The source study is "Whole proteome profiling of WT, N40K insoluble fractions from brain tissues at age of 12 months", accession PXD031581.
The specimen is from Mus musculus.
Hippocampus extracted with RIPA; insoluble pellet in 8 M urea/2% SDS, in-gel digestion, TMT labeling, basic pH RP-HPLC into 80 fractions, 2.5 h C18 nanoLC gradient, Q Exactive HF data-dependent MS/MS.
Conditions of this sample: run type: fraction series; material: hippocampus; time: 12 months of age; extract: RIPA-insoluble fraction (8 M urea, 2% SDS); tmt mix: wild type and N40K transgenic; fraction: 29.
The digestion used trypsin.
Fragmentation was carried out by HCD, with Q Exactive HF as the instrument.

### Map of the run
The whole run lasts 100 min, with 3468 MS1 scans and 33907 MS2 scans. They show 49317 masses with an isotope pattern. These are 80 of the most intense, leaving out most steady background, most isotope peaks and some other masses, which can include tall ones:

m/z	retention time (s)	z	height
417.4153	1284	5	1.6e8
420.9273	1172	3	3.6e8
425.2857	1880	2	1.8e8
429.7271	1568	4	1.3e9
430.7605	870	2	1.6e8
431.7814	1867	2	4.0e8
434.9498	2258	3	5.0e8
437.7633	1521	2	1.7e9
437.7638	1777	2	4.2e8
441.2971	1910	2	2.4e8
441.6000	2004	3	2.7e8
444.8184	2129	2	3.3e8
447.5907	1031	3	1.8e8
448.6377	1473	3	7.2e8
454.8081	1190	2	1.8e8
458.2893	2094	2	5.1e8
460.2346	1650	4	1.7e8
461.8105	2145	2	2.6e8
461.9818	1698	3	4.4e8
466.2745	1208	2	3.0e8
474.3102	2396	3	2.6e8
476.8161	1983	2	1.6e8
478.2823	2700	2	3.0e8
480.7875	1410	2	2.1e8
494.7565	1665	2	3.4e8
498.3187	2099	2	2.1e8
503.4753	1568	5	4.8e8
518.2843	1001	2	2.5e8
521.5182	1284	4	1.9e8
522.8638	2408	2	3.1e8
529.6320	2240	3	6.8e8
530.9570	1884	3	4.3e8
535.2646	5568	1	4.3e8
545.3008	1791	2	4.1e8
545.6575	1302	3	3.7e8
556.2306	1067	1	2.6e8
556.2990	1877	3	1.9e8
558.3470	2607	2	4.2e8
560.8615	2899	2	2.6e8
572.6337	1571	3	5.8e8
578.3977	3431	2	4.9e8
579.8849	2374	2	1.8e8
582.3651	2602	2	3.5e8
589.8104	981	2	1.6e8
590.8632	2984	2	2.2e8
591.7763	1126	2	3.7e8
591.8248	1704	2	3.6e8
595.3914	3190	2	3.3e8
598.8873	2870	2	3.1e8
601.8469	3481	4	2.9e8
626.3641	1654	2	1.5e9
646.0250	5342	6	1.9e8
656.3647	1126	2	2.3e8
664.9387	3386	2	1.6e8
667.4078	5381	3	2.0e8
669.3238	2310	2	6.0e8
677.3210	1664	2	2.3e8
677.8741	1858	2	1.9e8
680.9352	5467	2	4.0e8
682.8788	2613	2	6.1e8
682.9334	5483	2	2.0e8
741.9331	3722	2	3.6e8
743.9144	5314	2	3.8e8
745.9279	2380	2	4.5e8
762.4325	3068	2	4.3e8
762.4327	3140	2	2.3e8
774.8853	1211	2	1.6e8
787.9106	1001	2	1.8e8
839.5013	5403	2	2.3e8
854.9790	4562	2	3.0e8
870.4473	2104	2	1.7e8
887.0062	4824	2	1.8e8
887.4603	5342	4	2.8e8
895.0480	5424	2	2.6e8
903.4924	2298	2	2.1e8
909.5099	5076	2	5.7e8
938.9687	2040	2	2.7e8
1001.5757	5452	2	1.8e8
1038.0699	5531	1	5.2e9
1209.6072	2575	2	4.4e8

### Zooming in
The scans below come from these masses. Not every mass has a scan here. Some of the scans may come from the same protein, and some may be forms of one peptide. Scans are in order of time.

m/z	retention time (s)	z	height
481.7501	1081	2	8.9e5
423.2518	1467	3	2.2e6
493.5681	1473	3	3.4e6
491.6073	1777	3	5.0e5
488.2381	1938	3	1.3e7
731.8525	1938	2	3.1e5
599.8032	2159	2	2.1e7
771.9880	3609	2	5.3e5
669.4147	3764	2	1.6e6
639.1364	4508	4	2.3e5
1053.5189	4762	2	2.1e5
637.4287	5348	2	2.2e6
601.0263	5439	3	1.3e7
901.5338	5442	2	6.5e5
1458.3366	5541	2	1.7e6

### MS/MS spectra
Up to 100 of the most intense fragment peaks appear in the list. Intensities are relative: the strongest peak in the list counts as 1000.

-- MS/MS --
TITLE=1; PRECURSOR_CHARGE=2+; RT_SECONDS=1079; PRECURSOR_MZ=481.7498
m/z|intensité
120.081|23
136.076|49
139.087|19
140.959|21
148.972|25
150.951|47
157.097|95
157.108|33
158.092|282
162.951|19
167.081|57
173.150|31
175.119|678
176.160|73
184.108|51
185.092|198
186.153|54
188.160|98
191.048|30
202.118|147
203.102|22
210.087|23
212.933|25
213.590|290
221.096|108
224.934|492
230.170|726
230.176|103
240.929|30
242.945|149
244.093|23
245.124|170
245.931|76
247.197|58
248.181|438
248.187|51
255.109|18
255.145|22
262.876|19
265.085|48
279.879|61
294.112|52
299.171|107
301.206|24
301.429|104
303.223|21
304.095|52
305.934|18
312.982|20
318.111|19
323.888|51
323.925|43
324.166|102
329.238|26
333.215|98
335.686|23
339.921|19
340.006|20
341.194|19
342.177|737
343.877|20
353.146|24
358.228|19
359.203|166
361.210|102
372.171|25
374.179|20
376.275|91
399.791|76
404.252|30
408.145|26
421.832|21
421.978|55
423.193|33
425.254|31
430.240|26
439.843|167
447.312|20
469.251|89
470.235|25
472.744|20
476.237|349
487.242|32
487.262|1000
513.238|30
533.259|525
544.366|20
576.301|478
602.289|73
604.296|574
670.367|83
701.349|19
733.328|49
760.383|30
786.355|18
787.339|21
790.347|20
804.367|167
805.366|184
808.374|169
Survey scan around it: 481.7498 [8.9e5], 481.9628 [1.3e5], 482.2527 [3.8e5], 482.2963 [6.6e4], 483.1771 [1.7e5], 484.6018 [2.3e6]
Fragment matches:
y_1: 175.119
y_3: 359.203
y_4: 430.240
y_5: 487.262
y_6: 602.289
b_1: 361.210
b_2: 476.237
b_3: 533.259
b_4: 604.296
b_5: 701.349
y_1-H2O: 157.108
y_1-NH3: 158.092
y_2-NH3: 245.124
y_3-H2O: 341.194
y_3-NH3: 342.177
y_5-H2O: 469.251
y_5-NH3: 470.235
a_1: 333.215
a_4: 576.301
p-H2O^2: 472.744
internal-PS-CO: 157.097
internal-PS-H2O: 167.081
internal-PS: 185.092
internal-DGA: 244.093
cleaved tag: 230.170
Candidates, best first:
* [+229.1629]-MDGAPSR (confident, 99%)

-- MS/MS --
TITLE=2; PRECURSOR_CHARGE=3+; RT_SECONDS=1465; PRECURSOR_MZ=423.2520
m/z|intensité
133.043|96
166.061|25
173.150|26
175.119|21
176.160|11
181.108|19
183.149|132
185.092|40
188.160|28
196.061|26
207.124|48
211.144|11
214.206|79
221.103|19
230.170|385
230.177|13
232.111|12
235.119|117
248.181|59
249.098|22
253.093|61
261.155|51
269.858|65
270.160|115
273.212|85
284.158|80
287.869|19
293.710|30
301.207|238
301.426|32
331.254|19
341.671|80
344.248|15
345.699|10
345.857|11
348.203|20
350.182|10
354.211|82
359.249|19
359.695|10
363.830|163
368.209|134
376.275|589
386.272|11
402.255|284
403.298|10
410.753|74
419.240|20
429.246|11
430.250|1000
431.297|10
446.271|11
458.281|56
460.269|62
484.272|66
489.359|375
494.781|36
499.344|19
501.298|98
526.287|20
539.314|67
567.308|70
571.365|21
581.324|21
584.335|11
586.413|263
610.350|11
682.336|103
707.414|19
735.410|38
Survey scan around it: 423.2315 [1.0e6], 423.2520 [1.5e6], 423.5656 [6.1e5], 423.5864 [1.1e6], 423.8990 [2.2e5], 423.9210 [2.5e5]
Fragment matches:
y_1: 376.275
y_2: 489.359
y_3: 586.413
y_3^2: 293.710
y_6^2: 484.272
b_1: 301.207
b_2: 430.250
b_3: 567.308
b_3^2: 284.158
b_4: 682.336
b_4^2: 341.671
y_1-NH3: 359.249
a_1: 273.212
a_2: 402.255
a_3: 539.314
internal-PL-CO: 183.149
internal-PL: 211.144
internal-HD: 253.093
cleaved tag: 230.170
Candidates, best first:
* [+229.1629]-AEHDPLK[+229.1629] (confident, 99%)

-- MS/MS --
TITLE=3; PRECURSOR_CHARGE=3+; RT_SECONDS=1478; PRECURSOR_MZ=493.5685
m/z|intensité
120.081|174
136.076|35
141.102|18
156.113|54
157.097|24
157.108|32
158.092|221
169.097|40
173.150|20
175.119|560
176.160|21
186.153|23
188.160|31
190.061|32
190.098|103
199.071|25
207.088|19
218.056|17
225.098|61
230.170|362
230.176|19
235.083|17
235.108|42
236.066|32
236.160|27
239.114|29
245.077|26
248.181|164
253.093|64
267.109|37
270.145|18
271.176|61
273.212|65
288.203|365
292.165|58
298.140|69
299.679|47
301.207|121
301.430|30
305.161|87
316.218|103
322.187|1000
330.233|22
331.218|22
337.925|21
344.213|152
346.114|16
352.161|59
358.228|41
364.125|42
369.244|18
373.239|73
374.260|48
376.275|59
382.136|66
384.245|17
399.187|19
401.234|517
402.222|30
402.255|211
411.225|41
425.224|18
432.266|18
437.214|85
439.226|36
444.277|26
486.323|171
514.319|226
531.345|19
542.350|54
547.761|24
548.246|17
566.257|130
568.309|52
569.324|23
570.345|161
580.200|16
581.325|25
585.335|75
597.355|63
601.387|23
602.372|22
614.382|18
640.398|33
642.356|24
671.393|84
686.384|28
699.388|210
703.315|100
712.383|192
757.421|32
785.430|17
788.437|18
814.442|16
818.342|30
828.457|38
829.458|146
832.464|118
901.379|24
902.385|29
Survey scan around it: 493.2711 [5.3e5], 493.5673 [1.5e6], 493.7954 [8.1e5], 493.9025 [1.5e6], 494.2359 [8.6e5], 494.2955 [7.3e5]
Fragment matches:
y_1: 175.119
y_2: 322.187
y_3: 437.214
y_4: 566.257
y_5: 703.315
y_5^2: 352.161
y_6: 818.342
b_1: 344.213
b_2: 401.234
b_3: 514.319
y_1-H2O: 157.108
y_1-NH3: 158.092
y_2-NH3: 305.161
y_4-H2O: 548.246
y_7-CH4SO: 901.379
b_4-CH4SO: 597.355
b_5-CH4SO: 712.383
a_1: 316.218
a_2: 373.239
a_3: 486.323
internal-DH-CO: 225.098
internal-HE-CO: 239.114
internal-ED: 245.077
internal-DH: 253.093
internal-HE: 267.109
internal-DHE-H2O: 364.125
internal-DHE: 382.136
imm(F): 120.081
cleaved tag: 230.170
Candidates, best first:
* [+229.1629]-NGLM[+15.9949]DHEDFR (confident, 99%)
Further peaks fit a co-eluting peptide: [+229.1629]-ATPAELR (2+), giving y_2 288.203, b_2 402.255, b_4 570.345, y_5 585.335, y_6 686.384, b_5 699.388

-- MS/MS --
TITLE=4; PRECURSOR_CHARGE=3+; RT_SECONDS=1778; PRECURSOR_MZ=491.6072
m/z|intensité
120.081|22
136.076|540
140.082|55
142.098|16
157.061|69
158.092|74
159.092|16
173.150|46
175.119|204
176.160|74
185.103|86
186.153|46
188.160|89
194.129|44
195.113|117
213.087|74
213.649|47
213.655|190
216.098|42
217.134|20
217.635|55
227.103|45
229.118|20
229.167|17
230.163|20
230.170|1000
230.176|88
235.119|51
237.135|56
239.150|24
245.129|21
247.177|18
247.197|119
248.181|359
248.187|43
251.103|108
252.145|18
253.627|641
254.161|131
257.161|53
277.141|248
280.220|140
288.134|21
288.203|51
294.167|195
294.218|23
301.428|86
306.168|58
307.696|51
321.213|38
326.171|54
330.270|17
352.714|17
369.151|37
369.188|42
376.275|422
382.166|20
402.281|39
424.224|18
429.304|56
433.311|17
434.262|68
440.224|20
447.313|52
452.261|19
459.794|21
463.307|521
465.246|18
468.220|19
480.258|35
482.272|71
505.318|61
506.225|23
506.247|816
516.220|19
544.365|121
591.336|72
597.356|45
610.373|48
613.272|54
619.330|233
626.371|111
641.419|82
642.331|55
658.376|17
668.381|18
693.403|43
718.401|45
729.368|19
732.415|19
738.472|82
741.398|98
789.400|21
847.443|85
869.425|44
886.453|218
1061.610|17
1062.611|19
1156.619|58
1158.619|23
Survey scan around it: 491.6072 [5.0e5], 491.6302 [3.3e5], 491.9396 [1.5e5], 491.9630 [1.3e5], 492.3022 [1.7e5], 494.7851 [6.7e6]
Fragment matches:
y_1: 376.275
y_2: 463.307
y_3: 626.371
y_4: 741.398
y_9^2: 668.381
b_2: 294.167
b_4: 506.247
b_4^2: 253.627
b_5: 619.330
b_6: 732.415
b_7: 847.443
b_7^2: 424.224
b_2-NH3: 277.141
a_5: 591.336
internal-PD: 213.087
internal-DL: 229.118
internal-YS: 251.103
internal-RP: 254.161
internal-PDL: 326.171
internal-RPD: 369.188
internal-RPDL: 482.272
imm(Y): 136.076
cleaved tag: 230.170
Candidates, best first:
* HRPDLIDYSK[+229.1629] (confident, 99%)

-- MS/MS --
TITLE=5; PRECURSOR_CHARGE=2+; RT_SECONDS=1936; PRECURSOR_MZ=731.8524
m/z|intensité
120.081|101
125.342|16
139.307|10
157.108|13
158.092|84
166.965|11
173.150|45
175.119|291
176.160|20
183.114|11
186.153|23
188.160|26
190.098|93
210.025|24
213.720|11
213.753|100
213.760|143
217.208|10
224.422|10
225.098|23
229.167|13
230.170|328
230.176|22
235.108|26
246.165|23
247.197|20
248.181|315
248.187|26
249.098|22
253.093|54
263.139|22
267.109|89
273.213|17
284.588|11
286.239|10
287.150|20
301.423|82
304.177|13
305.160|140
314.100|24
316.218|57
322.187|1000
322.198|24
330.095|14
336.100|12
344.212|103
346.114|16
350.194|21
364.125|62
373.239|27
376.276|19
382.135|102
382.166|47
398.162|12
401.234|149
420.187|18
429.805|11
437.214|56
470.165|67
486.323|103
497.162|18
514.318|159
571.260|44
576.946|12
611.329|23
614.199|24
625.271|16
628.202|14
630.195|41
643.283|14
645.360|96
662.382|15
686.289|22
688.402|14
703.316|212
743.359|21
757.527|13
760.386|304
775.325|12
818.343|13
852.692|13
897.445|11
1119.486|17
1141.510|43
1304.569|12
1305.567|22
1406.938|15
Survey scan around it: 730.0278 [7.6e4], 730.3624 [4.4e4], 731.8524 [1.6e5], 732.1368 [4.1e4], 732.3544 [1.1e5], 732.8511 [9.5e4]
Against scan 3, the neutral mass is about 15.99 Da lighter. Shared peaks include scan 3's b_1, b_2, b_3, y_1, y_2, y_3, y_5 and y_6.
Fragment matches:
y_1: 175.119
y_2: 322.187
y_3: 437.214
y_5: 703.316
y_6: 818.343
y_9: 1119.486
b_1: 344.212
b_2: 401.234
b_3: 514.318
b_4: 645.360
b_5: 760.386
b_6: 897.445
b_8: 1141.510
b_8^2: 571.260
y_1-H2O: 157.108
y_1-NH3: 158.092
y_2-H2O: 304.177
y_2-NH3: 305.160
y_3-NH3: 420.187
y_5-NH3: 686.289
b_5-NH3: 743.359
a_1: 316.218
a_2: 373.239
a_3: 486.323
internal-DH-CO: 225.098
internal-HE-H2O: 249.098
internal-DH: 253.093
internal-HE: 267.109
internal-DHE-H2O: 364.125
internal-DHE: 382.135
internal-DHED: 497.162
imm(F): 120.081
cleaved tag: 230.170
Candidates, best first:
* [+229.1629]-NGLMDHEDFR (confident, 99%)

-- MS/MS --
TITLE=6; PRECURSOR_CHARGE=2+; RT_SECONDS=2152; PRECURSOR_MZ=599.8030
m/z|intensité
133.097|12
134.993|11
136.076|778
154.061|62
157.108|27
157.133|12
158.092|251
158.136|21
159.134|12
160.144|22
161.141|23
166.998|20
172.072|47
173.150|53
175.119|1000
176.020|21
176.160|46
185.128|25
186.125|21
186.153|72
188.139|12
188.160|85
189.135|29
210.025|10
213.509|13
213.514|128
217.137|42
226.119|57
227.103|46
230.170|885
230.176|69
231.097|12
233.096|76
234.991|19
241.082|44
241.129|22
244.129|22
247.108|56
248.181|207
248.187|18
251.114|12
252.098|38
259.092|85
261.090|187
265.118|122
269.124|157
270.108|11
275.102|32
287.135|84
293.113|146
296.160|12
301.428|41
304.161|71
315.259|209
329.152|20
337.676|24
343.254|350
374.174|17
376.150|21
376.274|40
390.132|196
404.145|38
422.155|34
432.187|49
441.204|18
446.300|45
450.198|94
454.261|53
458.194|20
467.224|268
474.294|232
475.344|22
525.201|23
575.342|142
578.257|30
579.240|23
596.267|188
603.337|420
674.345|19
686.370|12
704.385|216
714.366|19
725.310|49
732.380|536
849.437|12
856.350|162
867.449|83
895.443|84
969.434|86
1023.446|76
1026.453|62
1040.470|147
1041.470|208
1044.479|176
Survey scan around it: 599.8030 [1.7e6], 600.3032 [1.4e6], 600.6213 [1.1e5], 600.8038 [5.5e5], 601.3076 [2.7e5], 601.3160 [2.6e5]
Fragment matches:
y_1: 175.119
y_2: 304.161
y_3: 467.224
y_4: 596.267
y_5: 725.310
y_6: 856.350
b_1: 343.254
b_2: 474.294
b_3: 603.337
b_4: 732.380
b_5: 895.443
y_1-H2O: 157.108
y_1-NH3: 158.092
y_2-NH3: 287.135
y_3-NH3: 450.198
y_4-H2O: 578.257
y_4-NH3: 579.240
b_4-H2O: 714.366
a_1: 315.259
a_2: 446.300
a_3: 575.342
a_4: 704.385
a_5: 867.449
internal-EE-CO: 231.097
internal-ME-CO: 233.096
internal-EE-H2O: 241.082
internal-EE: 259.092
internal-ME: 261.090
internal-EY-CO: 265.118
internal-EY-H2O: 275.102
internal-EY: 293.113
internal-MEE: 390.132
internal-EEY-H2O: 404.145
internal-EEY: 422.155
imm(Y): 136.076
cleaved tag: 230.170
Candidates, best first:
* [+229.1629]-LMEEYER (confident, 99%)

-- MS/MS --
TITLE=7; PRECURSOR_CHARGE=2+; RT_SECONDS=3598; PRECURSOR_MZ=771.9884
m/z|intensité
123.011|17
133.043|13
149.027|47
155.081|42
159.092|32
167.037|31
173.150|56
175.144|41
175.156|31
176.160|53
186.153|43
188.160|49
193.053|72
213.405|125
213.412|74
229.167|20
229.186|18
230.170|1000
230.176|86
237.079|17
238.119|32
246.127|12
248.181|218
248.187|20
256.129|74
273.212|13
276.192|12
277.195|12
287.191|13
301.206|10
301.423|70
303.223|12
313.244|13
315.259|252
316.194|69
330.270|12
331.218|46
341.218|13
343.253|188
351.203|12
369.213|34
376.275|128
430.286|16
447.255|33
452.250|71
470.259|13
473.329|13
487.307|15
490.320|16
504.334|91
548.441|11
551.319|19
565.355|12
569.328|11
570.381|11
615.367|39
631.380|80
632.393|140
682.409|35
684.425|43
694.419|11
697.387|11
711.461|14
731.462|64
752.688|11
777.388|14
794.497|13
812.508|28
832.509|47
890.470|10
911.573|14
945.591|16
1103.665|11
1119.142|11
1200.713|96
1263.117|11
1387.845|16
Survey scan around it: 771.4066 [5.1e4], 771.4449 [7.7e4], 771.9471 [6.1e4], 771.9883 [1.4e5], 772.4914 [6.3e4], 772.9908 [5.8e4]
Fragment matches:
y_1: 376.275
y_2: 504.334
y_3: 632.393
y_4: 731.462
y_5: 832.509
y_6: 945.591
y_8: 1103.665
y_9: 1200.713
b_1: 343.253
b_5: 711.461
b_6: 812.508
b_7: 911.573
y_2-NH3: 487.307
y_3-NH3: 615.367
b_6-H2O: 794.497
a_1: 315.259
internal-PGT-H2O: 238.119
internal-PGT: 256.129
internal-PGTL: 369.213
internal-PGTLT: 470.259
internal-PGTLTV: 569.328
cleaved tag: 230.170
Candidates, best first:
* [+229.1629]-LPGTLTVQQK[+229.1629] (confident, 99%)

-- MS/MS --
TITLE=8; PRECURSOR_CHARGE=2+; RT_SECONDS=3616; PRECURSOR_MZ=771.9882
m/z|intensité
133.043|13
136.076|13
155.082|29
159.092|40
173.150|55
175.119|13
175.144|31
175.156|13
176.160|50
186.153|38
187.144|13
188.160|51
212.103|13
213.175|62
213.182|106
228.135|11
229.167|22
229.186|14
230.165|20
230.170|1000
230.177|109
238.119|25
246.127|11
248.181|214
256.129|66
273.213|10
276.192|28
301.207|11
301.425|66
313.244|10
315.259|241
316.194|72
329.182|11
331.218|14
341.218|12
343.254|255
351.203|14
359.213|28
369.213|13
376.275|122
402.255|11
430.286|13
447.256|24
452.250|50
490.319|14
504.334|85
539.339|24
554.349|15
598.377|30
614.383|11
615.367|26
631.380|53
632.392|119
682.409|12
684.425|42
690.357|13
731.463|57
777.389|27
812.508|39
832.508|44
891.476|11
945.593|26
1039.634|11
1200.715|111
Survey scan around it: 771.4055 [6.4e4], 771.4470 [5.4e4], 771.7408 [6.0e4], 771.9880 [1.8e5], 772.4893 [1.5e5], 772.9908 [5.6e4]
Same precursor as scan 7 and at about the same time. Shared peaks include that scan's b_6, y_1, y_2, y_3, y_4, y_5, y_6 and y_9.
Fragment matches:
y_1: 376.275
y_2: 504.334
y_3: 632.392
y_4: 731.463
y_5: 832.508
y_6: 945.593
y_9: 1200.715
b_1: 343.254
b_4: 598.377
b_6: 812.508
b_8: 1039.634
y_3-H2O: 614.383
y_3-NH3: 615.367
a_1: 315.259
internal-PGT-H2O: 238.119
internal-PGT: 256.129
internal-TVQ: 329.182
internal-PGTL: 369.213
cleaved tag: 230.170
Candidates, best first:
* [+229.1629]-LPGTLTVQQK[+229.1629] (confident, 99%)

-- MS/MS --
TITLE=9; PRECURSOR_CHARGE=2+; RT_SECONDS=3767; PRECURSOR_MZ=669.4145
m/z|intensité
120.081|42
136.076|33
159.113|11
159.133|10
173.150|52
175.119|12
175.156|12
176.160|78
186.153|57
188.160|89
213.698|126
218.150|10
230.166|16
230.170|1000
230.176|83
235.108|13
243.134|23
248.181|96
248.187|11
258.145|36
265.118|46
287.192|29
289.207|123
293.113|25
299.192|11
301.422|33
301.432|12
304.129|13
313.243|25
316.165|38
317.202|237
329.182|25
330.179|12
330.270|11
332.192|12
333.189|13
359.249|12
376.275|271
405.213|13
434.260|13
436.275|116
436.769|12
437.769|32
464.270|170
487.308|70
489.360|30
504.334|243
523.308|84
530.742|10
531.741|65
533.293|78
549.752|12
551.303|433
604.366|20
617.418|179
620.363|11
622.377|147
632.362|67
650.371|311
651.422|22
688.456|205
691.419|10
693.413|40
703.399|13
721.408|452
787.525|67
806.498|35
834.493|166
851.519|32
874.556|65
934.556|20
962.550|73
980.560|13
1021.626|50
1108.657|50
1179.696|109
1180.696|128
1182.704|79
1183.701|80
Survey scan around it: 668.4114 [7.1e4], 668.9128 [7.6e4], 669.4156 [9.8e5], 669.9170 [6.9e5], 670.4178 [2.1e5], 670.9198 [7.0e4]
Fragment matches:
y_1: 376.275
y_2: 504.334
y_3: 617.418
y_4: 688.456
y_5: 787.525
y_6: 874.556
y_7: 1021.626
b_1: 317.202
b_2: 464.270
b_3: 551.303
b_4: 650.371
b_5: 721.408
b_6: 834.493
b_7: 962.550
y_1-NH3: 359.249
y_2-NH3: 487.308
b_3-H2O: 533.293
b_4-H2O: 632.362
b_5-H2O: 703.399
a_1: 289.207
a_2: 436.275
a_3: 523.308
a_4: 622.377
a_5: 693.413
a_6: 806.498
a_7: 934.556
internal-FS: 235.108
internal-SVA: 258.145
internal-FSVA: 405.213
imm(F): 120.081
cleaved tag: 230.170
Candidates, best first:
* [+229.1629]-SFSVALQK[+229.1629] (confident, 99%)

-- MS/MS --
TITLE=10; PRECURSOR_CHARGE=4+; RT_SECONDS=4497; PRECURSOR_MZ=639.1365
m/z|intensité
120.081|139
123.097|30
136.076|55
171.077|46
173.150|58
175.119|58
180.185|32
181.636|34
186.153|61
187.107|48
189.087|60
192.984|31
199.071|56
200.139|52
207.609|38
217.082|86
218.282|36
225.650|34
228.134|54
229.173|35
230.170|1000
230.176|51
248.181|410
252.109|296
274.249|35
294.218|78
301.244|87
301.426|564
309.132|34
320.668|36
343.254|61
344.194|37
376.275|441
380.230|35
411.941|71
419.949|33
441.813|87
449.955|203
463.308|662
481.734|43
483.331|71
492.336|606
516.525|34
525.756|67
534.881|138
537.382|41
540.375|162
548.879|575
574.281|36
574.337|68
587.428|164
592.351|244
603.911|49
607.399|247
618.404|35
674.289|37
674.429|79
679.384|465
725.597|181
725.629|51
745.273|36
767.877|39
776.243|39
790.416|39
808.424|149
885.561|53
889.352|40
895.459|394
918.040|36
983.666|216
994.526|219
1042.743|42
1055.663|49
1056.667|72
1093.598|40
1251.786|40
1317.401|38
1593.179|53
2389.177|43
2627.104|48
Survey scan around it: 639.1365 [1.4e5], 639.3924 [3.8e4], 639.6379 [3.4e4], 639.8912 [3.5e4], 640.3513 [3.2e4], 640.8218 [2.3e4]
Fragment matches:
y_1: 376.275
y_2: 463.308
y_3: 592.351
y_4: 679.384
y_5: 808.424
y_6: 895.459
y_7: 994.526
y_8: 1093.598
b_1: 587.428
b_1^2: 294.218
b_4^2: 441.813
b_5: 983.666
b_5^2: 492.336
b_6^2: 548.879
b_7^3: 411.941
b_8^2: 674.429
b_8^3: 449.955
y_3-H2O: 574.337
y_5-H2O: 790.416
b_5-H2O^2: 483.331
internal-VS: 187.107
internal-SE-CO: 189.087
internal-SE-H2O: 199.071
internal-NL-CO: 200.139
internal-SE: 217.082
internal-NL: 228.134
internal-HN: 252.109
cleaved tag: 230.170
Candidates, best first:
* [+229.1629]-K[+229.1629]PVVTIHNLVVSESESK[+229.1629] (confident, 99%)

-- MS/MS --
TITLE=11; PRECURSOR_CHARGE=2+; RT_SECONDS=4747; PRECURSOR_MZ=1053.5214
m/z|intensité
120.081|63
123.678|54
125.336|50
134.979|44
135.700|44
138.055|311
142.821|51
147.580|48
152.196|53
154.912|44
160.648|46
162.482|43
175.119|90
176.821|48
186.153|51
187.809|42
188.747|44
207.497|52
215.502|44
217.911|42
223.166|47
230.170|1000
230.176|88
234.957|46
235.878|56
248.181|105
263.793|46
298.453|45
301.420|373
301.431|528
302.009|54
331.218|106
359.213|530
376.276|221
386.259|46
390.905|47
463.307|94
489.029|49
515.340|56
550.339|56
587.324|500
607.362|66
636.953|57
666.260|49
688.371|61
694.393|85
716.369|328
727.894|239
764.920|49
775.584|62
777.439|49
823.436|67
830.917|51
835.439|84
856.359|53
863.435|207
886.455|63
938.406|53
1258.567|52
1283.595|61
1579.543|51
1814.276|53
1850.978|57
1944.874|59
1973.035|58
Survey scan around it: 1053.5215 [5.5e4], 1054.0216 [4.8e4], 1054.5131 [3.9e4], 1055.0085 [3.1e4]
Fragment matches:
y_1: 376.276
y_2: 463.307
y_3: 550.339
y_4: 607.362
y_5: 694.393
y_6: 823.436
b_1: 359.213
b_3: 587.324
b_4: 716.369
b_5: 863.435
b_9: 1283.595
a_1: 331.218
a_4: 688.371
a_5: 835.439
imm(F): 120.081
cleaved tag: 230.170
Candidates, best first:
* [+229.1629]-EIDEFFSADESGSSK[+229.1629] (confident, 99%)

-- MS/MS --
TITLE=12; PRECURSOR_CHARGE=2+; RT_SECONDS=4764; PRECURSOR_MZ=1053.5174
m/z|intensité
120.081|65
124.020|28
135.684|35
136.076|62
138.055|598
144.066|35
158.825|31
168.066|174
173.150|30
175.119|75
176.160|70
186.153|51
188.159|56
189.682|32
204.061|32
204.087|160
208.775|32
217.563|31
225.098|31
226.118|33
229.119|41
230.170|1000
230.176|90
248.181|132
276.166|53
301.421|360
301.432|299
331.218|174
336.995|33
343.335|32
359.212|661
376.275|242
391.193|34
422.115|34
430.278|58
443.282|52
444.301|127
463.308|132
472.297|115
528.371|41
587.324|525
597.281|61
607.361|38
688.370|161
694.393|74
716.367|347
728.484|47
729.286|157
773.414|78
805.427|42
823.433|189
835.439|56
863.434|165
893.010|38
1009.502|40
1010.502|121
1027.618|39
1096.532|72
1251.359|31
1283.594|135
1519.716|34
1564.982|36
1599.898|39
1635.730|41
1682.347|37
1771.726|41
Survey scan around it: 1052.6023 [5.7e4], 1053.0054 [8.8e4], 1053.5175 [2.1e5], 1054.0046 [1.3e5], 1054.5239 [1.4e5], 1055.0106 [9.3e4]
The same precursor as scan 11 and at about the same time. Recurring here: that scan's b_4, b_5, b_9, y_1, y_2, y_4, y_5 and y_6.
Fragment matches:
y_1: 376.275
y_2: 463.308
y_4: 607.361
y_5: 694.393
y_6: 823.433
y_8: 1009.502
y_9: 1096.532
y_12: 1519.716
b_1: 359.212
b_2: 472.297
b_3: 587.324
b_4: 716.367
b_5: 863.434
b_6: 1010.502
b_9: 1283.594
y_6-H2O: 805.427
a_1: 331.218
a_2: 444.301
a_4: 688.370
a_5: 835.439
internal-ID: 229.119
imm(F): 120.081
cleaved tag: 230.170
Candidates, best first:
* [+229.1629]-EIDEFFSADESGSSK[+229.1629] (confident, 99%)

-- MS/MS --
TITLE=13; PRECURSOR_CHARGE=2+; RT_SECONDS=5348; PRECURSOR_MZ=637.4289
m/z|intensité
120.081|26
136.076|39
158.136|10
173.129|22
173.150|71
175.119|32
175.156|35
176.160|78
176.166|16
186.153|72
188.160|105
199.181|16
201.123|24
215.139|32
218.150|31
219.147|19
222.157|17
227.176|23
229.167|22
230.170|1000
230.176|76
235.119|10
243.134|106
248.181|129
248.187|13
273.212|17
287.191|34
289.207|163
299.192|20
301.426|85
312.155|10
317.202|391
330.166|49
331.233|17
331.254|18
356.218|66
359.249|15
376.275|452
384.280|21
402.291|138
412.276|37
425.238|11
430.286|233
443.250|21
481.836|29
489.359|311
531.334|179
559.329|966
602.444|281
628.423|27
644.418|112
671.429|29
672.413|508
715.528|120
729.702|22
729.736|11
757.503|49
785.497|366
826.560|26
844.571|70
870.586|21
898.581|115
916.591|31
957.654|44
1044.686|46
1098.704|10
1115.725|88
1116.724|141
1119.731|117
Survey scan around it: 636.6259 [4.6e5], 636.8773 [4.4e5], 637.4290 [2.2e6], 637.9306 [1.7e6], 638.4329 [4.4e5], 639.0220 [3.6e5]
Fragment matches:
y_1: 376.275
y_2: 489.359
y_3: 602.444
y_4: 715.528
y_5: 844.571
y_6: 957.654
b_1: 317.202
b_2: 430.286
b_3: 559.329
b_4: 672.413
b_5: 785.497
b_6: 898.581
y_1-NH3: 359.249
y_5-H2O: 826.560
b_2-H2O: 412.276
a_1: 289.207
a_2: 402.291
a_3: 531.334
a_4: 644.418
a_5: 757.503
a_6: 870.586
p-H2O^2: 628.423
internal-IL-CO: 199.181
internal-LE-CO: 215.139
internal-IL: 227.176
internal-LE: 243.134
internal-LEI: 356.218
cleaved tag: 230.170
Candidates, best first:
* [+229.1629]-SLEILLK[+229.1629] (confident, 99%)

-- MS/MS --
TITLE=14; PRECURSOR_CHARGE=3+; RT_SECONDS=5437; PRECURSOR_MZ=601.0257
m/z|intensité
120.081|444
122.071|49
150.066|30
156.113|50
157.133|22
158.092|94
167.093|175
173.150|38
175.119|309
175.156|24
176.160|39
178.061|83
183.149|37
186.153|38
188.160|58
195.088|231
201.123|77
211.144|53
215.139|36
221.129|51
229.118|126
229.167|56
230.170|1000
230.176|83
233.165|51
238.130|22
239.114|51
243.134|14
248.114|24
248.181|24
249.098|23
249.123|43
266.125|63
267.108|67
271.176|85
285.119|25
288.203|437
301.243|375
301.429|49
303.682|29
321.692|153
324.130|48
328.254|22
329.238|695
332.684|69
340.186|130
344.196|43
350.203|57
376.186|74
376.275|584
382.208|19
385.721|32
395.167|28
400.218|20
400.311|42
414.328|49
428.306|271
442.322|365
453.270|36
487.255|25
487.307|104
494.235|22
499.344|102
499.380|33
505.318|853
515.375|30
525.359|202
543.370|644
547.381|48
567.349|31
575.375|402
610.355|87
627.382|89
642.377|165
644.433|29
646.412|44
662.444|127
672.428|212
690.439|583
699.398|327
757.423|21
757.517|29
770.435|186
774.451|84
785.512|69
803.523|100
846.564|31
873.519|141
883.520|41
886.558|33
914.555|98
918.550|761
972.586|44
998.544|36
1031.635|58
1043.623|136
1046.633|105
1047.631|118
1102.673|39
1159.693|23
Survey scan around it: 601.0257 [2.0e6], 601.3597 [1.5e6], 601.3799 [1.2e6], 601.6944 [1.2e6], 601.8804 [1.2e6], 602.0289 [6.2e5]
Fragment matches:
y_1: 376.275
y_2: 505.318
y_3: 642.377
y_3^2: 321.692
y_4: 699.398
y_4^2: 350.203
y_5: 770.435
y_5^2: 385.721
y_6: 883.520
y_7: 998.544
b_1: 329.238
b_2: 442.322
b_3: 543.370
b_4: 690.439
b_5: 803.523
b_6: 918.550
b_7: 1031.635
b_8: 1102.673
b_9: 1159.693
y_2-H2O: 487.307
b_3-H2O: 525.359
b_4-H2O: 672.428
b_5-H2O: 785.512
a_1: 301.243
a_2: 414.328
a_3: 515.375
a_4: 662.444
internal-GH-CO: 167.093
internal-GH: 195.088
internal-ID-CO: 201.123
internal-IT: 215.139
internal-TF-CO: 221.129
internal-ID: 229.118
internal-HE-CO: 239.114
internal-HE-H2O: 249.098
internal-TF: 249.123
internal-AGH: 266.125
internal-HE: 267.108
internal-GHE: 324.130
internal-FID: 376.186
internal-AGHE: 395.167
imm(F): 120.081
cleaved tag: 230.170
Candidates, best first:
* [+229.1629]-VITFIDLAGHEK[+229.1629] (confident, 99%)

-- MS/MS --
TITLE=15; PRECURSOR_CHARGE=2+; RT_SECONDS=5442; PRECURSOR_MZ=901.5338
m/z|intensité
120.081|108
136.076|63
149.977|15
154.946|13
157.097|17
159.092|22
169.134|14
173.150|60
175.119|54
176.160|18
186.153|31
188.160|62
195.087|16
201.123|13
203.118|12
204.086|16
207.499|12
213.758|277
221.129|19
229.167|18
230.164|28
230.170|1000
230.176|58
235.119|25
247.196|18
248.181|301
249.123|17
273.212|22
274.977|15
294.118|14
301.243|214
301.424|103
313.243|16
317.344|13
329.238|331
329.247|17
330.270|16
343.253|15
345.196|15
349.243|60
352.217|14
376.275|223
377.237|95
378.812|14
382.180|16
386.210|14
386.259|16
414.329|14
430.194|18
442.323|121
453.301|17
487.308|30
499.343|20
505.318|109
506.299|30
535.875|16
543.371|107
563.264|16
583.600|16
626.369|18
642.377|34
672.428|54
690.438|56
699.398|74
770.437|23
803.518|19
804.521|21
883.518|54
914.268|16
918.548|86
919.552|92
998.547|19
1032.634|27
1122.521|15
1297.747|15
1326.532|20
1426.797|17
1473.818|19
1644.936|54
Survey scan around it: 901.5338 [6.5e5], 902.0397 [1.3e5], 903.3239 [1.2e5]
Fragment matches:
y_1: 376.275
y_2: 505.318
y_3: 642.377
y_4: 699.398
y_5: 770.437
y_6: 883.518
y_7: 998.547
b_1: 329.238
b_2: 442.323
b_3: 543.371
b_4: 690.438
b_5: 803.518
b_6: 918.548
y_2-H2O: 487.308
b_4-H2O: 672.428
a_1: 301.243
a_2: 414.329
imm(F): 120.081
cleaved tag: 230.170
b_5+i: 804.521
b_6+i: 919.552
Candidates, best first:
* [+229.1629]-VITFIDLAGHEK[+229.1629] as its M+1 isotope (confident, 99%)

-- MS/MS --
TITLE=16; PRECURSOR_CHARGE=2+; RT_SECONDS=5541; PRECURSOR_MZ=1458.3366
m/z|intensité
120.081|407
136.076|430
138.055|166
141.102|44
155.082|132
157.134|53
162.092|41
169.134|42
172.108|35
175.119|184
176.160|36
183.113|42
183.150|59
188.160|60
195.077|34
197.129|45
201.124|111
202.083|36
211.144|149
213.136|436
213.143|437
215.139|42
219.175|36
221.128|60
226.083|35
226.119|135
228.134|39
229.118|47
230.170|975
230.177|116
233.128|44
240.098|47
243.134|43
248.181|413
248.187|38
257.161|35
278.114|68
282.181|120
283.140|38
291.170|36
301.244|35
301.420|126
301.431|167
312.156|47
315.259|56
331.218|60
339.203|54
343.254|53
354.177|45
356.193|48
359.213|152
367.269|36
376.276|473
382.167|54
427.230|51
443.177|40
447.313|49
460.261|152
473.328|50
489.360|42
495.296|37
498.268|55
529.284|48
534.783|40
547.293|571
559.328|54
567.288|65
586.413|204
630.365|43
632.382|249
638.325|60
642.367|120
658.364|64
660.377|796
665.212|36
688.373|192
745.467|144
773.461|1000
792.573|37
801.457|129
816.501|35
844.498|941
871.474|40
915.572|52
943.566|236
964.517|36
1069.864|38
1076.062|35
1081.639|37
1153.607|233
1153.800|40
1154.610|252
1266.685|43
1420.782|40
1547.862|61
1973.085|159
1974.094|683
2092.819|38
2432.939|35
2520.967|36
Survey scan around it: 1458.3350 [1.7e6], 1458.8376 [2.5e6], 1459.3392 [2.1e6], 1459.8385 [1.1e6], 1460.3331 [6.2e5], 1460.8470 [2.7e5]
Fragment matches:
y_1: 175.119
y_8: 658.364
y_11: 871.474
y_14: 1153.607
y_15: 1266.685
y_18: 1547.862
y_23: 1973.085
b_1: 359.213
b_2: 460.261
b_3: 547.293
b_4: 660.377
b_5: 773.461
b_6: 844.498
b_7: 943.566
b_3-H2O: 529.284
b_4-H2O: 642.367
a_1: 331.218
a_4: 632.382
a_5: 745.467
a_6: 816.501
a_7: 915.572
internal-PGA: 226.119
internal-PLA: 282.181
internal-PNA: 283.140
internal-PGAL: 339.203
internal-PNAA: 354.177
cleaved tag: 230.170
y_14+i: 1154.610
Candidates, best first:
* [+229.1629]-ETSLLAVPGALSPLAIPNAAAAAAAAAAGR (fairly confident, 90%)

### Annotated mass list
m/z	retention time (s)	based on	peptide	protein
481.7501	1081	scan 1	[+229.1629]-MDGAPSR	Ptbp2
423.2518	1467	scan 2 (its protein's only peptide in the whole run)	[+229.1629]-AEHDPLK[+229.1629]	Cpeb2 (rests on one peptide)
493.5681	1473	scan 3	[+229.1629]-NGLM[+15.9949]DHEDFR	Actn2
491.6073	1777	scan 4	HRPDLIDYSK[+229.1629]	Actn2
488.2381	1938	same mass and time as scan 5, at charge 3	[+229.1629]-NGLMDHEDFR	Actn2
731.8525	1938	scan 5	[+229.1629]-NGLMDHEDFR	Actn2
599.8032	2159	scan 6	[+229.1629]-LMEEYER	Actn2
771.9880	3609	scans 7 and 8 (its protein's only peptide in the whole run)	[+229.1629]-LPGTLTVQQK[+229.1629]	Irak1bp1 (rests on one peptide)
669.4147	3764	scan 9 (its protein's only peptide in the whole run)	[+229.1629]-SFSVALQK[+229.1629]	Exoc6 (rests on one peptide)
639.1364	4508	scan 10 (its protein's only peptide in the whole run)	[+229.1629]-K[+229.1629]PVVTIHNLVVSESESK[+229.1629]	Frem2 (rests on one peptide)
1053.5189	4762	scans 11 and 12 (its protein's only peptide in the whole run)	[+229.1629]-EIDEFFSADESGSSK[+229.1629]	Ube3b (rests on one peptide)
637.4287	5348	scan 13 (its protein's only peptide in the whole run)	[+229.1629]-SLEILLK[+229.1629]	Tbc1d7 (rests on one peptide)
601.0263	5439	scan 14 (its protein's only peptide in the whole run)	[+229.1629]-VITFIDLAGHEK[+229.1629]	Gtpbp1 (rests on one peptide)
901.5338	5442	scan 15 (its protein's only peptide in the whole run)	[+229.1629]-VITFIDLAGHEK[+229.1629] as its M+1 isotope	Gtpbp1 (rests on one peptide)
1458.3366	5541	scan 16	[+229.1629]-ETSLLAVPGALSPLAIPNAAAAAAAAAAGR	Ptbp2

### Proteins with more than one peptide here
- Scans 1 and 16: 2 peptides of Polypyrimidine tract-binding protein 2 (Ptbp2, Q91Z31). These scans cover residues 53-59 and 297-326 of its 531 residues.
- Scans 3, 4, 5 and 6: 3 peptides of Alpha-actinin-2 (Actn2, Q9JI91). These scans cover residues 193-202, 282-288 and 770-779 of its 894 residues.